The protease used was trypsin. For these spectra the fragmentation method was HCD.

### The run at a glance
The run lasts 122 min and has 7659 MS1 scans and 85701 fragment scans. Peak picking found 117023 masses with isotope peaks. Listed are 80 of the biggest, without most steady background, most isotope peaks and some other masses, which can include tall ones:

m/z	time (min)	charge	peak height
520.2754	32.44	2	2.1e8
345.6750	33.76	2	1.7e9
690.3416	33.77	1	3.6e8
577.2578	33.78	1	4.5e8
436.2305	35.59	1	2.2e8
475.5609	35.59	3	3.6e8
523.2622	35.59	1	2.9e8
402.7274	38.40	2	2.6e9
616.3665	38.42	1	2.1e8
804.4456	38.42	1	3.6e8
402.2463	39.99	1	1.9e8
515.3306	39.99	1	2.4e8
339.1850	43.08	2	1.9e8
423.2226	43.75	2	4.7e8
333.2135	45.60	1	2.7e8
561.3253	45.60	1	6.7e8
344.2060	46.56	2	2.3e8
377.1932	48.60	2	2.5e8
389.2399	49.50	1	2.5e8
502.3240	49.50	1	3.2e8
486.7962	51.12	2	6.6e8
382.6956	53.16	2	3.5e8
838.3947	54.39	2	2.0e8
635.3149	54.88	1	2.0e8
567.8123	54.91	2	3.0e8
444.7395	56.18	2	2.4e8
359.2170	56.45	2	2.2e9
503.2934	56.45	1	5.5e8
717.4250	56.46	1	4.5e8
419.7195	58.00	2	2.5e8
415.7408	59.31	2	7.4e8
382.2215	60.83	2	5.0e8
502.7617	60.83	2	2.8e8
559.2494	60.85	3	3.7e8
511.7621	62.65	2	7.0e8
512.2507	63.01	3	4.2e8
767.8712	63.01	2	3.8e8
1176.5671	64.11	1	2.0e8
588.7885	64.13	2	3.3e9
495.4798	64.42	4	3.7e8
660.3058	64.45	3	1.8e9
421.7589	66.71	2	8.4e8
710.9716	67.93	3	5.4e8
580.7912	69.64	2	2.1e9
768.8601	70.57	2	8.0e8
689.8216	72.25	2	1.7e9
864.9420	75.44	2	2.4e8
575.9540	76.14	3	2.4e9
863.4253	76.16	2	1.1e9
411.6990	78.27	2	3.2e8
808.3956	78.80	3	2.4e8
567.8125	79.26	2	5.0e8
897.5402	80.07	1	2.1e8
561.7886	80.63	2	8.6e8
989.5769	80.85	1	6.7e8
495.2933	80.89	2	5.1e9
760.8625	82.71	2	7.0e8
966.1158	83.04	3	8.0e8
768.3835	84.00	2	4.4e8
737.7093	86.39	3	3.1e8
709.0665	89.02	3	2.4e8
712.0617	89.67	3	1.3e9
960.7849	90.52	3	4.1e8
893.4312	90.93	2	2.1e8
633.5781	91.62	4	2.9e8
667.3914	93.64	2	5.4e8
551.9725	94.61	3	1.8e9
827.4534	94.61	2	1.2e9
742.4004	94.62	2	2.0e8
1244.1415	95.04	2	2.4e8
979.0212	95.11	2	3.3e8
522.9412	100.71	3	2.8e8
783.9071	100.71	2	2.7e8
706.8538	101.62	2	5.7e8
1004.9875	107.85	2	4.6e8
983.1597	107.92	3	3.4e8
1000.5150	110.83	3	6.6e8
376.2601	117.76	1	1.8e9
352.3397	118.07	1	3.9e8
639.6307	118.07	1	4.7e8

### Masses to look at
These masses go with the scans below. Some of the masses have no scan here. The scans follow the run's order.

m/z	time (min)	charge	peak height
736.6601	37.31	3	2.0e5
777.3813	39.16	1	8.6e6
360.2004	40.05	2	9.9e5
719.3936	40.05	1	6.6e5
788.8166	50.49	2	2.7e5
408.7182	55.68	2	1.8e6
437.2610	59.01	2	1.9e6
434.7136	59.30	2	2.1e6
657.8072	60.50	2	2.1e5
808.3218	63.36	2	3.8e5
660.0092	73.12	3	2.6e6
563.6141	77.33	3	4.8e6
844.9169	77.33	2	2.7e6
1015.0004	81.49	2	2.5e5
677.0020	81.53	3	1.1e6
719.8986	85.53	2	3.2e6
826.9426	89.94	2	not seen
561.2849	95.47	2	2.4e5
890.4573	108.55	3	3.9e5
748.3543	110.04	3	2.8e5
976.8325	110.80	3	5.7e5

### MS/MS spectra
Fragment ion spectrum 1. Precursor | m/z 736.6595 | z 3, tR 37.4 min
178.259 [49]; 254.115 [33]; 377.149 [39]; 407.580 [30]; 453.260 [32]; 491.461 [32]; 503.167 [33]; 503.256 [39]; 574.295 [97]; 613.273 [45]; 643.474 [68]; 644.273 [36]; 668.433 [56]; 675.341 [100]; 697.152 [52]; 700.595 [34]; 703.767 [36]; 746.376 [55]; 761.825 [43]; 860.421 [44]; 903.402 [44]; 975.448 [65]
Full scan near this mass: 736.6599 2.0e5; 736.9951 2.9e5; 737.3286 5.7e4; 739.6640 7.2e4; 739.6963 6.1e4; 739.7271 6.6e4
Peak annotations: 503.26 is y4; 574.30 is y5; 675.34 is y6; 746.38 is y7; 860.42 is y8; 975.45 is y9; 903.40 is b8
Candidates:
- VSTKDDEQSNEDNATANNQK: 90%

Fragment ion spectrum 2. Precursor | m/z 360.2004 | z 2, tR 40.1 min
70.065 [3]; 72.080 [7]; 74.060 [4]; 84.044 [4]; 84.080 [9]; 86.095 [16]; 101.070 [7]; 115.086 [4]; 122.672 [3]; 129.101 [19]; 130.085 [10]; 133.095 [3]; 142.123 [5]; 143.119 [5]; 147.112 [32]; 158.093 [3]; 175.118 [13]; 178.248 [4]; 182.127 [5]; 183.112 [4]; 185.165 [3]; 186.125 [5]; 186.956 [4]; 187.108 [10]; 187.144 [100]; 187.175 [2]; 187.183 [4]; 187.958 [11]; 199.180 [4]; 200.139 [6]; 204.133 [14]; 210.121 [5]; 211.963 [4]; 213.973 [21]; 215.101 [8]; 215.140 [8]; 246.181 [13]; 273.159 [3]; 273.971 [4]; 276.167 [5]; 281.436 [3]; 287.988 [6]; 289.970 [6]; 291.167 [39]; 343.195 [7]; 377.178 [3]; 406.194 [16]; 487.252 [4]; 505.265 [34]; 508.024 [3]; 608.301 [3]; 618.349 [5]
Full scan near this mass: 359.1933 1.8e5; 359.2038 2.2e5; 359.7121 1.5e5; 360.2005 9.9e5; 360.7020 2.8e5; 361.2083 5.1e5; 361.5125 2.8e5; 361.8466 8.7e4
Peak annotations: 147.11 is y1; 204.13 is y2; 291.17 is y3; 406.19 is y4; 505.27 is y5; 618.35 is y6; 215.14 is b2; 129.10 is y1-H2O; 130.09 is y1-NH3; 186.13 is y2-H2O; 187.11 is y2-NH3; 273.16 is y3-H2O; 487.25 is y5-H2O; 74.06 is a1; 187.14 is a2; 215.10 is int VD; 72.08 is imm. V; 86.10 is imm. L/I
Candidates:
- TIVDSGK: 99%

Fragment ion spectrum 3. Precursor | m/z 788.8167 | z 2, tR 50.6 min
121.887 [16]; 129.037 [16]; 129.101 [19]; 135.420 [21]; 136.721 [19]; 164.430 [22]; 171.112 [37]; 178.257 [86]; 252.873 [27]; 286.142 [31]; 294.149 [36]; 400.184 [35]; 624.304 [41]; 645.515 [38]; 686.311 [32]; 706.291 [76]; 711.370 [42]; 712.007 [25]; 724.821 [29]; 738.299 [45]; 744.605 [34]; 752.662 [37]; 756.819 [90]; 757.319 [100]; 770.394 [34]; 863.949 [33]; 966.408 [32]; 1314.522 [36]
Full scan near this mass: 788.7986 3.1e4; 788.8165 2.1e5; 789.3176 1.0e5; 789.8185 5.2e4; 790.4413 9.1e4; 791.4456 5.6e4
Peak annotations: 294.15 is y2; 686.31 is y6; 738.30 is y13++; 286.14 is b3; 400.18 is b4; 129.10 is y1-H2O; 1314.52 is y12-CH4SO; 706.29 is y13-CH4SO++; 171.11 is a2; 756.82 is parent-CH4SO++; 757.32 is parent-CH4SO++ iso1
Candidates:
- TPSNM[+15.9949]DDNTSGFM[+15.9949]K: 90%

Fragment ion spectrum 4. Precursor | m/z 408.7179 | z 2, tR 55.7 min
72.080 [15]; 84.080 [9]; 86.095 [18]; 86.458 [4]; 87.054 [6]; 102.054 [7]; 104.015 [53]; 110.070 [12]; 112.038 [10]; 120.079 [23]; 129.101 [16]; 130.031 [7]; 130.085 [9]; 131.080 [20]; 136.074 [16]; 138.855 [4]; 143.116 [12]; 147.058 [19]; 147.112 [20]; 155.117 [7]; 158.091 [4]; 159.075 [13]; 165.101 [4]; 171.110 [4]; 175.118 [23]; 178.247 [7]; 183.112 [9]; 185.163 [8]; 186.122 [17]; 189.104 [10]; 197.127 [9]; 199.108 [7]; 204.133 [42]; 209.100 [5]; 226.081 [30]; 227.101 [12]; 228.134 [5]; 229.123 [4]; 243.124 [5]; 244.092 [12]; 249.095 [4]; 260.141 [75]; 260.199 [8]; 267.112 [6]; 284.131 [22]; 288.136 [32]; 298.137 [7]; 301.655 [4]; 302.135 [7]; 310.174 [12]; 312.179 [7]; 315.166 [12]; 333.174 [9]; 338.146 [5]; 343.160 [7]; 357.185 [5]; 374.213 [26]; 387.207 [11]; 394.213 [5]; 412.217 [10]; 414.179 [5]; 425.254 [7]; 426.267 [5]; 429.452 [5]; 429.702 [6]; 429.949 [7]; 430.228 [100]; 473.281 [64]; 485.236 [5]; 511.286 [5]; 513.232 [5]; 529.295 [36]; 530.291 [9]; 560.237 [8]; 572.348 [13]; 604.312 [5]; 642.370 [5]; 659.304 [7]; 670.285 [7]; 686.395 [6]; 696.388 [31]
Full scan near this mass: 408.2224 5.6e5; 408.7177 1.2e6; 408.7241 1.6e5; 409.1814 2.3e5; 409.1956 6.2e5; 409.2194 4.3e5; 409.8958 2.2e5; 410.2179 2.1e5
Peak annotations: 147.11 is y1; 204.13 is y2; 333.17 is y3; 430.23 is y4; 529.30 is y5; 642.37 is y6; 288.14 is b2; 387.21 is b3; 129.10 is y1-H2O; 130.09 is y1-NH3; 186.12 is y2-H2O; 315.17 is y3-H2O; 412.22 is y4-H2O; 511.29 is y5-H2O; 147.06 is a1; 260.14 is a2; 72.08 is imm. V; 84.08 is imm. K-NH3; 86.10 is imm. L/I; 102.05 is imm. E
Candidates:
- C[+71.0371]LVPEGK: 90%

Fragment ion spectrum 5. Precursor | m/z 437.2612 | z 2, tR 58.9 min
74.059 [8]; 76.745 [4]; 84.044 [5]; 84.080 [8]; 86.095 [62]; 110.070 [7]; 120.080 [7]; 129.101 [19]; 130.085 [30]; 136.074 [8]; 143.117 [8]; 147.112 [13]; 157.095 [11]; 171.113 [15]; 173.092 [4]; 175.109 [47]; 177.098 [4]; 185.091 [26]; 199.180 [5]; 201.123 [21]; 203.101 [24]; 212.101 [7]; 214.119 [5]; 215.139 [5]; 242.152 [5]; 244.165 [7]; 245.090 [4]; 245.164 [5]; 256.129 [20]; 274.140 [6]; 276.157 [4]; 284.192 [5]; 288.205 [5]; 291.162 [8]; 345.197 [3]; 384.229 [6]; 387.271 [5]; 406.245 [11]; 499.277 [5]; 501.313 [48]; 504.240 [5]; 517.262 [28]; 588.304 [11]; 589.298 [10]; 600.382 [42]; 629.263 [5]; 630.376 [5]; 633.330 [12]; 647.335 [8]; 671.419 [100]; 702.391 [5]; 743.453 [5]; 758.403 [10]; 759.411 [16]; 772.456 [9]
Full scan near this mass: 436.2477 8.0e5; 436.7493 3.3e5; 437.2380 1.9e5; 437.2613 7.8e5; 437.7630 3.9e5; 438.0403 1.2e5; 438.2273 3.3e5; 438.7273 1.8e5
Peak annotations: 288.21 is y2; 387.27 is y3; 501.31 is y4; 600.38 is y5; 671.42 is y6; 203.10 is b2; 274.14 is b3; 185.09 is b2-H2O; 256.13 is b3-H2O; 74.06 is a1; 175.11 is a2; 143.12 is int AV-CO; 171.11 is int AV; 173.09 is int TA; 214.12 is int VN; 86.10 is imm. L/I
Candidates:
- TTAVNVIR: 99%

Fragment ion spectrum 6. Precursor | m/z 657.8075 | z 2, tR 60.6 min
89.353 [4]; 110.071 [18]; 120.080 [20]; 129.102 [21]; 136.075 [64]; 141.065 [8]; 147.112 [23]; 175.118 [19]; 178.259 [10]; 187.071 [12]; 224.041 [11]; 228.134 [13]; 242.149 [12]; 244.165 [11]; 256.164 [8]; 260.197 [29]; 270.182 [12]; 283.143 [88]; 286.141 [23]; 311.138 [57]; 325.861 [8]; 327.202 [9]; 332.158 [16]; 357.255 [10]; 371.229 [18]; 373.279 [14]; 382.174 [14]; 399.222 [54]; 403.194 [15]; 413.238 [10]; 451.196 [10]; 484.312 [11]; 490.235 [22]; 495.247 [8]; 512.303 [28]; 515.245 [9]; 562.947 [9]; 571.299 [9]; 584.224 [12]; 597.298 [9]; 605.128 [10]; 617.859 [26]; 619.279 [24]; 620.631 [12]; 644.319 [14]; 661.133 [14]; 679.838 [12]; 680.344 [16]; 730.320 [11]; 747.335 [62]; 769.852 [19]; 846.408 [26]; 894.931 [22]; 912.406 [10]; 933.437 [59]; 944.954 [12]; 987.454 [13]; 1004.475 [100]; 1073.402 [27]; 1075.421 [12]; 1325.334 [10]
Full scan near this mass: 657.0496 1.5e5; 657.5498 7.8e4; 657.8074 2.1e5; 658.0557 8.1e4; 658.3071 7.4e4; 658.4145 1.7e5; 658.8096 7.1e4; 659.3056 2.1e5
Peak annotations: 175.12 is y1; 490.24 is y4; 619.28 is y5; 747.34 is y6; 846.41 is y7; 933.44 is y8; 1004.48 is y9; 311.14 is b2; 382.17 is b3; 912.41 is b8; 987.45 is y9-NH3; 451.20 is b4-H2O; 283.14 is a2; 228.13 is int VQ; 120.08 is imm. F; 136.08 is imm. Y
Candidates:
- YFASVQESNNR: 99%

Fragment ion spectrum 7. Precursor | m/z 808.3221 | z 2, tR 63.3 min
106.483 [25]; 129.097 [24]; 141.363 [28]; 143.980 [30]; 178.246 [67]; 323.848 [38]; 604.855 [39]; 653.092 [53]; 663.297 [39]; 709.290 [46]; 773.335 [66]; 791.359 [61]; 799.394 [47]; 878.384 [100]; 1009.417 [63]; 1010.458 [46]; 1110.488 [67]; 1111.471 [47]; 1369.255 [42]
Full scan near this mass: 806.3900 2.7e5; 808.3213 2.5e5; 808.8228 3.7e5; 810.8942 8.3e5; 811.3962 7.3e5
Peak annotations: 663.30 is y5; 791.36 is y6; 878.38 is y7; 1110.49 is y9
Candidates:
- SEDC[+71.0371]TMSQNESWK: 90%

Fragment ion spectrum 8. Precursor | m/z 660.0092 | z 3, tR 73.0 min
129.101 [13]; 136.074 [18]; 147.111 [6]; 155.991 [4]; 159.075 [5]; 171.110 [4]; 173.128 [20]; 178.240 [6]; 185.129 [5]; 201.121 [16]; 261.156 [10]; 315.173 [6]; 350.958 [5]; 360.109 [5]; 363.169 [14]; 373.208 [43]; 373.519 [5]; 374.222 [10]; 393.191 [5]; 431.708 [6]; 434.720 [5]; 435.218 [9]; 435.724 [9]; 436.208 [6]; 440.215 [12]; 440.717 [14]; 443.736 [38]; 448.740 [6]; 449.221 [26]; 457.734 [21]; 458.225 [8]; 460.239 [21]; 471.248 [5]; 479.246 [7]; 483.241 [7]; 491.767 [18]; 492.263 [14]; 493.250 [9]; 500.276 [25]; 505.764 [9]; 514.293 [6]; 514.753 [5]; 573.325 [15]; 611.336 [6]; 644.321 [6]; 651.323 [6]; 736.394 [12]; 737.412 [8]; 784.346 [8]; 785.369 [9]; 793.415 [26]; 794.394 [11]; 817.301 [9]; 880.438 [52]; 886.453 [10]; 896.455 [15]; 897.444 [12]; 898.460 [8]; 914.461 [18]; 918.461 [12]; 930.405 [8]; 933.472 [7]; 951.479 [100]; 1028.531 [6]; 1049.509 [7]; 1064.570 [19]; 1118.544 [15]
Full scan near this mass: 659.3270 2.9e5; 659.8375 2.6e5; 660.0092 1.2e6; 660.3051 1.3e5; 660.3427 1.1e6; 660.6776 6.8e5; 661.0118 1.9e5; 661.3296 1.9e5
Peak annotations: 147.11 is y1; 261.16 is y2; 793.42 is y7; 880.44 is y8; 440.72 is y8++; 1064.57 is y10; 914.46 is b9; 129.10 is y1-H2O; 431.71 is y8-H2O++; 896.46 is b9-H2O; 897.44 is b9-NH3
Candidates:
- TDALQISNAALSSSTQ[+0.9840]KNK: 20%
- TDALQISNAALSSSTQKN[+0.9840]K: 10%
- other: 70%
Too few site-determining ions to place the modification firmly.

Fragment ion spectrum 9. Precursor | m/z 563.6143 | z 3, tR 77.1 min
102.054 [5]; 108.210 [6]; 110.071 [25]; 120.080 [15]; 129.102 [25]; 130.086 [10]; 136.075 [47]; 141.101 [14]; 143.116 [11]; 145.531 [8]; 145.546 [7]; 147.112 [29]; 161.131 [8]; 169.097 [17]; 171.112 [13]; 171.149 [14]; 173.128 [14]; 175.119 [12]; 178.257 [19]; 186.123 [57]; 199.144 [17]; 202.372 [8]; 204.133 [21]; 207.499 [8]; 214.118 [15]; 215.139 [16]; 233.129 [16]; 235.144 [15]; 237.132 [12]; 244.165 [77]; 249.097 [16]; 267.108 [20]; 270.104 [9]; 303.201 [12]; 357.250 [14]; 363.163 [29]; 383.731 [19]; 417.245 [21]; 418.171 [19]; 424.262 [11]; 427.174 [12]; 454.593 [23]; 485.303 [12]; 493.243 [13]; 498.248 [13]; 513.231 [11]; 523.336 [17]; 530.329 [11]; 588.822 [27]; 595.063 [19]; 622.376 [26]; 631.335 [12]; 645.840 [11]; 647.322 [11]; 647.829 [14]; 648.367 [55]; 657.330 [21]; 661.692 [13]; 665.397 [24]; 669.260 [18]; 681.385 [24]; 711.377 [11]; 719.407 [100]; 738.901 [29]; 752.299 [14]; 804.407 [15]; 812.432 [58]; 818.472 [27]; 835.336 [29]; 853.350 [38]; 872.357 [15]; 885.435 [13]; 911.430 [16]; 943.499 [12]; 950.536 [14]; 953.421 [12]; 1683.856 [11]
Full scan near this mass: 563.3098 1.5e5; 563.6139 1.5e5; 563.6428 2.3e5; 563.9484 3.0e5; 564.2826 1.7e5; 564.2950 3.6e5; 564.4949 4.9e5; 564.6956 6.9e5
Peak annotations: 147.11 is y1; 244.17 is y2; 357.25 is y3; 485.30 is y4; 648.37 is y5; 719.41 is y6; 818.47 is y7; 267.11 is b2; 669.26 is b5; 129.10 is y1-H2O; 130.09 is y1-NH3; 249.10 is b2-H2O; 752.30 is b6-H2O; 853.35 is b7-H2O; 427.17 is b7-H2O++; 102.05 is a1; 363.16 is int AYQ; 110.07 is imm. H; 136.08 is imm. Y
Candidates:
- EHWSETTVAYQLPK: 99%

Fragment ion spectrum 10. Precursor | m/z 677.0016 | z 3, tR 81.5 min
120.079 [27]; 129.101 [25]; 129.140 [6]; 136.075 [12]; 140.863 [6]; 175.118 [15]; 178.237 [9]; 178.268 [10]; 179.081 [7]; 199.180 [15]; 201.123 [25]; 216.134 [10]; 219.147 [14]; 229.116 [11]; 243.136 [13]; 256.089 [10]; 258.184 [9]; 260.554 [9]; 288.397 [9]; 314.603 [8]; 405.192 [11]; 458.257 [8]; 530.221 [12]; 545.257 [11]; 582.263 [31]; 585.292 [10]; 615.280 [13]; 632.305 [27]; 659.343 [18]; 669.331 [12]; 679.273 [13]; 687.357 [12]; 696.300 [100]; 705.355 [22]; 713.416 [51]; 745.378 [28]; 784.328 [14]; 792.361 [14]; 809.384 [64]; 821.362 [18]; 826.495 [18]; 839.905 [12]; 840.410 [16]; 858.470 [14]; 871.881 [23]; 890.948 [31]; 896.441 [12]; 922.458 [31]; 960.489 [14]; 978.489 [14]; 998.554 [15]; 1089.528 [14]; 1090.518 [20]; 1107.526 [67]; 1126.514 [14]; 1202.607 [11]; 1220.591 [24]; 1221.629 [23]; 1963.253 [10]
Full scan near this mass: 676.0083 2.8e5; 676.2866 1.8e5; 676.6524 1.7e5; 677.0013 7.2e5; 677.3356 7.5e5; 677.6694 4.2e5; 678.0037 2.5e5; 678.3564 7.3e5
Peak annotations: 582.26 is y5; 696.30 is y6; 809.38 is y7; 405.19 is y7++; 922.46 is y8; 216.13 is b2; 458.26 is b4; 687.36 is b6; 978.49 is b9; 1107.53 is b10; 129.10 is y1-H2O; 679.27 is y6-NH3; 745.38 is y7-CH4SO; 792.36 is y7-NH3; 858.47 is y8-CH4SO; 960.49 is b9-H2O; 1089.53 is b10-H2O; 1090.52 is b10-NH3; 545.26 is b10-H2O++; 1202.61 is b11-H2O; 120.08 is imm. F
Candidates:
- SKLEQTFGSELLNSM[+15.9949]SNK: 90%

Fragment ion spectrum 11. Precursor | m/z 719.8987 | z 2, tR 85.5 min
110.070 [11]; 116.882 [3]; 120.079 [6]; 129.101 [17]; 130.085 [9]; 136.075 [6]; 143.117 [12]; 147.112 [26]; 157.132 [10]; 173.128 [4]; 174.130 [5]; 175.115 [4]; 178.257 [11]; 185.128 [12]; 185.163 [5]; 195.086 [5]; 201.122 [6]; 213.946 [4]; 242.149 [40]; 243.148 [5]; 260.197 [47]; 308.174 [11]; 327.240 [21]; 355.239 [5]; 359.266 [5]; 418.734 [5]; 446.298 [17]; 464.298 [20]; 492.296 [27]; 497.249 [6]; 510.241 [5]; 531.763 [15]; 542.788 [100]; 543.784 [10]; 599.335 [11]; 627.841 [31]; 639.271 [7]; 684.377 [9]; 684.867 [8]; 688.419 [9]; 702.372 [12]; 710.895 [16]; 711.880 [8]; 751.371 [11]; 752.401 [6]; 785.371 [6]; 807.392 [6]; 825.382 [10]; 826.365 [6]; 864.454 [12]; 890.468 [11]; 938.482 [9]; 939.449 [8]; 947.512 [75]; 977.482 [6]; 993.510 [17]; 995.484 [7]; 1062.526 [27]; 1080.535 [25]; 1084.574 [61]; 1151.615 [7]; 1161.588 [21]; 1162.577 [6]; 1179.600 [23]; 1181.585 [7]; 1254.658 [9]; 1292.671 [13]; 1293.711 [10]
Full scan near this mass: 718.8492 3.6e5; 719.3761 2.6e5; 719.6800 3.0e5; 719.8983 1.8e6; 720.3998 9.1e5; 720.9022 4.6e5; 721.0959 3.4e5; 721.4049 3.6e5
Peak annotations: 147.11 is y1; 260.20 is y2; 359.27 is y3; 446.30 is y4; 688.42 is y6; 890.47 is y8; 947.51 is y9; 1084.57 is y10; 542.79 is y10++; 599.34 is y11++; 1254.66 is y12; 627.84 is y12++; 684.38 is y13++; 185.13 is b2; 242.15 is b3; 355.24 is b4; 492.30 is b5; 751.37 is b8; 864.45 is b9; 993.51 is b10; 497.25 is b10++; 1080.54 is b11; 1179.60 is b12; 1292.67 is b13; 129.10 is y1-H2O; 130.09 is y1-NH3; 1062.53 is b11-H2O; 531.76 is b11-H2O++; 1161.59 is b12-H2O; 157.13 is a2; 327.24 is a4; 464.30 is a5; 710.90 is parent-H2O++; 195.09 is int HG; 308.17 is int GIH; 110.07 is imm. H
Candidates:
- ALGIHGSDIESVLK: 99%

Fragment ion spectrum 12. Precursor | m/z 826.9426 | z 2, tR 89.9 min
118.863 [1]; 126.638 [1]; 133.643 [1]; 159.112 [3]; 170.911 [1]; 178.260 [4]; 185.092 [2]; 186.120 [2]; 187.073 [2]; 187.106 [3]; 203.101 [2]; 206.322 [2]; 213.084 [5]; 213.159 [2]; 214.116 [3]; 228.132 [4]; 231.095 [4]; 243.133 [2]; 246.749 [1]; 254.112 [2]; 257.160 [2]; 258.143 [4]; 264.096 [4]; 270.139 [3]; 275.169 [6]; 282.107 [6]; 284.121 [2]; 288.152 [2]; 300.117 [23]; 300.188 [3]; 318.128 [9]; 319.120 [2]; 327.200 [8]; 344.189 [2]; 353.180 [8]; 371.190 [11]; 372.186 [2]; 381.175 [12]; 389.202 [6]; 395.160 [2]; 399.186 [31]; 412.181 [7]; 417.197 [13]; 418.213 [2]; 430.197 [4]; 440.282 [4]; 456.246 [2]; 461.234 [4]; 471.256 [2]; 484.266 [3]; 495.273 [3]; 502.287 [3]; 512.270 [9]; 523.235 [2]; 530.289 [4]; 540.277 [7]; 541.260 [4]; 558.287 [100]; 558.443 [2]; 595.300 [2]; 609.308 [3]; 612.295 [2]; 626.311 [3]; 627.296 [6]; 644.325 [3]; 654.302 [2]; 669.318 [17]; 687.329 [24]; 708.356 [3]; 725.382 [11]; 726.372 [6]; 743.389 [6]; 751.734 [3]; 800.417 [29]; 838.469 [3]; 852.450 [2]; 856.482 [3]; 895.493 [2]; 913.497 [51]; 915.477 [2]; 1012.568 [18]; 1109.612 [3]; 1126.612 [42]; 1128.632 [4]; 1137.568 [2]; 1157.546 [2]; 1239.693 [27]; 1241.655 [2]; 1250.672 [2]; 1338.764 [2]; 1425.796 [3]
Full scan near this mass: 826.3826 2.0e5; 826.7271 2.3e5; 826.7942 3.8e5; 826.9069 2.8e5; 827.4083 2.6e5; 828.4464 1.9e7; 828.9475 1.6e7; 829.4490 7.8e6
Peak annotations: 743.39 is y6; 800.42 is y7; 213.08 is b2; 541.26 is b5; 612.30 is b6; 725.38 is b7; 1241.66 is b12; 456.25 is y8-NH3++; 708.36 is b7-NH3; 185.09 is a2
Candidates:
- [-17.0265]-QTLQSAIKGFSPQHK: 25%
- other: 75%

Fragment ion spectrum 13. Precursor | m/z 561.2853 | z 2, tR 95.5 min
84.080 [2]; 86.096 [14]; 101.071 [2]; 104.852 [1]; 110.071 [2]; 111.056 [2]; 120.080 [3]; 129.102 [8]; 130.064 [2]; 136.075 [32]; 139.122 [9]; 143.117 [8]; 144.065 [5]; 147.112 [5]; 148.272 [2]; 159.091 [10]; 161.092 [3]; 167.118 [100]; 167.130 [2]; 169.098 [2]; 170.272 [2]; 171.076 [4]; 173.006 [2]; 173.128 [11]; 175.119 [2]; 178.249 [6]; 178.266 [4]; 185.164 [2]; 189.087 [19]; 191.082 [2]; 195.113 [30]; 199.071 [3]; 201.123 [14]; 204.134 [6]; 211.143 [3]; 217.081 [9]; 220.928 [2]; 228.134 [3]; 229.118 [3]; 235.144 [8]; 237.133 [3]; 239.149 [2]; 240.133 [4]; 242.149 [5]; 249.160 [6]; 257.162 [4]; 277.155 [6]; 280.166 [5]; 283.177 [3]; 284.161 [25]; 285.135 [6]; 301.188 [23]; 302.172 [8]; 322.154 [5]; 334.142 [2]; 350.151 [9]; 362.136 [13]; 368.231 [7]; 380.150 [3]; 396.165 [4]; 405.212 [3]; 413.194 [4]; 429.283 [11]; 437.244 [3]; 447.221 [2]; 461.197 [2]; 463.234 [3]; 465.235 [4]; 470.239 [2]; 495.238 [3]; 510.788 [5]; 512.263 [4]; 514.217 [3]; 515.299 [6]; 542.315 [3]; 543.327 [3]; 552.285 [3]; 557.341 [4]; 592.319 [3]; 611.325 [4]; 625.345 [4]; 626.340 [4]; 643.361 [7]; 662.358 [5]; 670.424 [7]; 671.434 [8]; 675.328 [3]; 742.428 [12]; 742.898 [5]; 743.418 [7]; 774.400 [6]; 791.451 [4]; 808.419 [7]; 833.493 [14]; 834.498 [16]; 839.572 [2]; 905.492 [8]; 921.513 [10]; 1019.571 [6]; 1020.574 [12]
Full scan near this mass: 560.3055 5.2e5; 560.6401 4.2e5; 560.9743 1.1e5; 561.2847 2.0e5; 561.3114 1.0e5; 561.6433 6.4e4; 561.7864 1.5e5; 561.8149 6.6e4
Peak annotations: 368.23 is y3; 515.30 is y4; 643.36 is y5; 742.43 is y6; 905.49 is y7; 217.08 is b2; 380.15 is b3; 199.07 is b2-H2O; 362.14 is b3-H2O; 189.09 is a2; 552.29 is parent-H2O++; 413.19 is int QFH; 512.26 is int VQFH; 86.10 is imm. L/I; 101.07 is imm. Q; 110.07 is imm. H; 120.08 is imm. F; 136.08 is imm. Y
Candidates:
- DTYVQFHVL: 85%
- other: 15%

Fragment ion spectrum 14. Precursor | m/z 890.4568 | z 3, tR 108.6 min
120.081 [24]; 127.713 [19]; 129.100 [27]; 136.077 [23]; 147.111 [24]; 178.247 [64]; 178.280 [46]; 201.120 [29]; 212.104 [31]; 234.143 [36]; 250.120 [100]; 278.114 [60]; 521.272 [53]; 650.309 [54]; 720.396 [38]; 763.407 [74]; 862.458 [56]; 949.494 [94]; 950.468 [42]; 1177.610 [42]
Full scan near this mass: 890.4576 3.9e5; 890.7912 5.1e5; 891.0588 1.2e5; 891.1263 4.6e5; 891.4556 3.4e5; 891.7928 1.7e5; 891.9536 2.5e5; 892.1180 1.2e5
Peak annotations: 147.11 is y1; 234.14 is y2; 521.27 is y4; 650.31 is y5; 763.41 is y6; 862.46 is y7; 949.49 is y8; 1177.61 is y10; 278.11 is b2; 129.10 is y1-H2O; 250.12 is a2; 201.12 is int SI; 136.08 is imm. Y
Candidates:
- NYLDDSKLEITSIDLSVLEC[+71.0371]ISK: 90%

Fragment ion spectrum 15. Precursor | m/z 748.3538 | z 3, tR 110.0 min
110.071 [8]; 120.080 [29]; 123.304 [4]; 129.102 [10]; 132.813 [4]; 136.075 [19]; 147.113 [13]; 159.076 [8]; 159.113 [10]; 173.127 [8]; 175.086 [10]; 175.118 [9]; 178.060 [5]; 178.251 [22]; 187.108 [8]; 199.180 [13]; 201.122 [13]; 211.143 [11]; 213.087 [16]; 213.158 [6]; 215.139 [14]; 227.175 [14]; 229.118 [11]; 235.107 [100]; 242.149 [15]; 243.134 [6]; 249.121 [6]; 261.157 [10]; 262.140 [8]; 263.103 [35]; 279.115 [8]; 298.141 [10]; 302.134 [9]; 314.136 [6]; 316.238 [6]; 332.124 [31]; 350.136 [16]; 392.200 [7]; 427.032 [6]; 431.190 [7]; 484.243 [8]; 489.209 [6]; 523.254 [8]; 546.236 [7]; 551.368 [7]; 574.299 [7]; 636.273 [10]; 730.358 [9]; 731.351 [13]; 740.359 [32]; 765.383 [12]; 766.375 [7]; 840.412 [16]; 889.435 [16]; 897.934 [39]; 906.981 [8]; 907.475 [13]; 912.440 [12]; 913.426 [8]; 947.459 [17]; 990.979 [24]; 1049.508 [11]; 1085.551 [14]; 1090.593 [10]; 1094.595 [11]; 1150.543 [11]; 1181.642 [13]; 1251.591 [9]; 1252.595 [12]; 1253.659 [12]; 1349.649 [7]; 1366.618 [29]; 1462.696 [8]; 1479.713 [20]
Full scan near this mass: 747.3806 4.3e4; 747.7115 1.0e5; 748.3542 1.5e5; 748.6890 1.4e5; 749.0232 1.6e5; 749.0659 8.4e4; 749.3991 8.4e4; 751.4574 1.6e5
Peak annotations: 147.11 is y1; 262.14 is y2; 523.25 is y4; 765.38 is y6; 912.44 is y7; 1049.51 is y8; 1150.54 is y9; 1251.59 is y10; 1366.62 is y11; 1479.71 is y12; 740.36 is y12++; 840.41 is y14++; 897.93 is y15++; 947.46 is y16++; 990.98 is y17++; 263.10 is b2; 350.14 is b3; 129.10 is y1-H2O; 1462.70 is y12-NH3; 731.35 is y12-H2O++; 889.44 is y15-NH3++; 332.12 is b3-H2O; 431.19 is b4-H2O; 235.11 is a2; 159.11 is int SV-CO; 173.13 is int SI-CO; 187.11 is int SV; 199.18 is int II-CO; 201.12 is int SI; 215.14 is int LE-CO; 227.18 is int II; 229.12 is int ID; 243.13 is int LE; 302.13 is int SVD; 110.07 is imm. H; 120.08 is imm. F; 1252.60 is y10 iso1
Candidates:
- DFSVDSIIDTTHFLENFDK: 99%

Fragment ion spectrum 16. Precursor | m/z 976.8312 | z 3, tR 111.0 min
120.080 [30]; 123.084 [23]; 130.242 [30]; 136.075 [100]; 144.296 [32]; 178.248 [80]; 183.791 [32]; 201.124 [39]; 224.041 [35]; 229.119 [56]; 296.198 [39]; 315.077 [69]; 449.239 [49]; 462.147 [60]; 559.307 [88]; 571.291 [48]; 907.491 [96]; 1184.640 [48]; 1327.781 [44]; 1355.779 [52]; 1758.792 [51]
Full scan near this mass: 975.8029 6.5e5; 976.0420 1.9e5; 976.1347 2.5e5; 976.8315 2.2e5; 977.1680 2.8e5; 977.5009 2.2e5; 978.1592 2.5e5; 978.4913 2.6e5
Peak annotations: none made
Candidates: unidentified

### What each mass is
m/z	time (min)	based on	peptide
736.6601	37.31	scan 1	VSTKDDEQSNEDNATANNQK
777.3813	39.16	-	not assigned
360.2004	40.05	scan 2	TIVDSGK
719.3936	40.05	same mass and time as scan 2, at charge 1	TIVDSGK
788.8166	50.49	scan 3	TPSNM[+15.9949]DDNTSGFM[+15.9949]K
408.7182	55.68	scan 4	C[+71.0371]LVPEGK
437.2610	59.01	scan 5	TTAVNVIR
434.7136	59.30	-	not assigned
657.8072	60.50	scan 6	YFASVQESNNR
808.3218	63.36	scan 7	SEDC[+71.0371]TMSQNESWK
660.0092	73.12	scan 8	TDALQISNAALSSSTQ[+0.9840]KNK (only a guess)
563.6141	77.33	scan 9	EHWSETTVAYQLPK
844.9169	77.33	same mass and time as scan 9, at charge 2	EHWSETTVAYQLPK
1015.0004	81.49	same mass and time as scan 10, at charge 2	SKLEQTFGSELLNSM[+15.9949]SNK
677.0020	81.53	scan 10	SKLEQTFGSELLNSM[+15.9949]SNK
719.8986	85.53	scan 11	ALGIHGSDIESVLK
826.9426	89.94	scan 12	[-17.0265]-QTLQSAIKGFSPQHK (only a guess)
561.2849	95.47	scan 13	DTYVQFHVL
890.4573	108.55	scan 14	NYLDDSKLEITSIDLSVLEC[+71.0371]ISK
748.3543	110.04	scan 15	DFSVDSIIDTTHFLENFDK
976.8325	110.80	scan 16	not assigned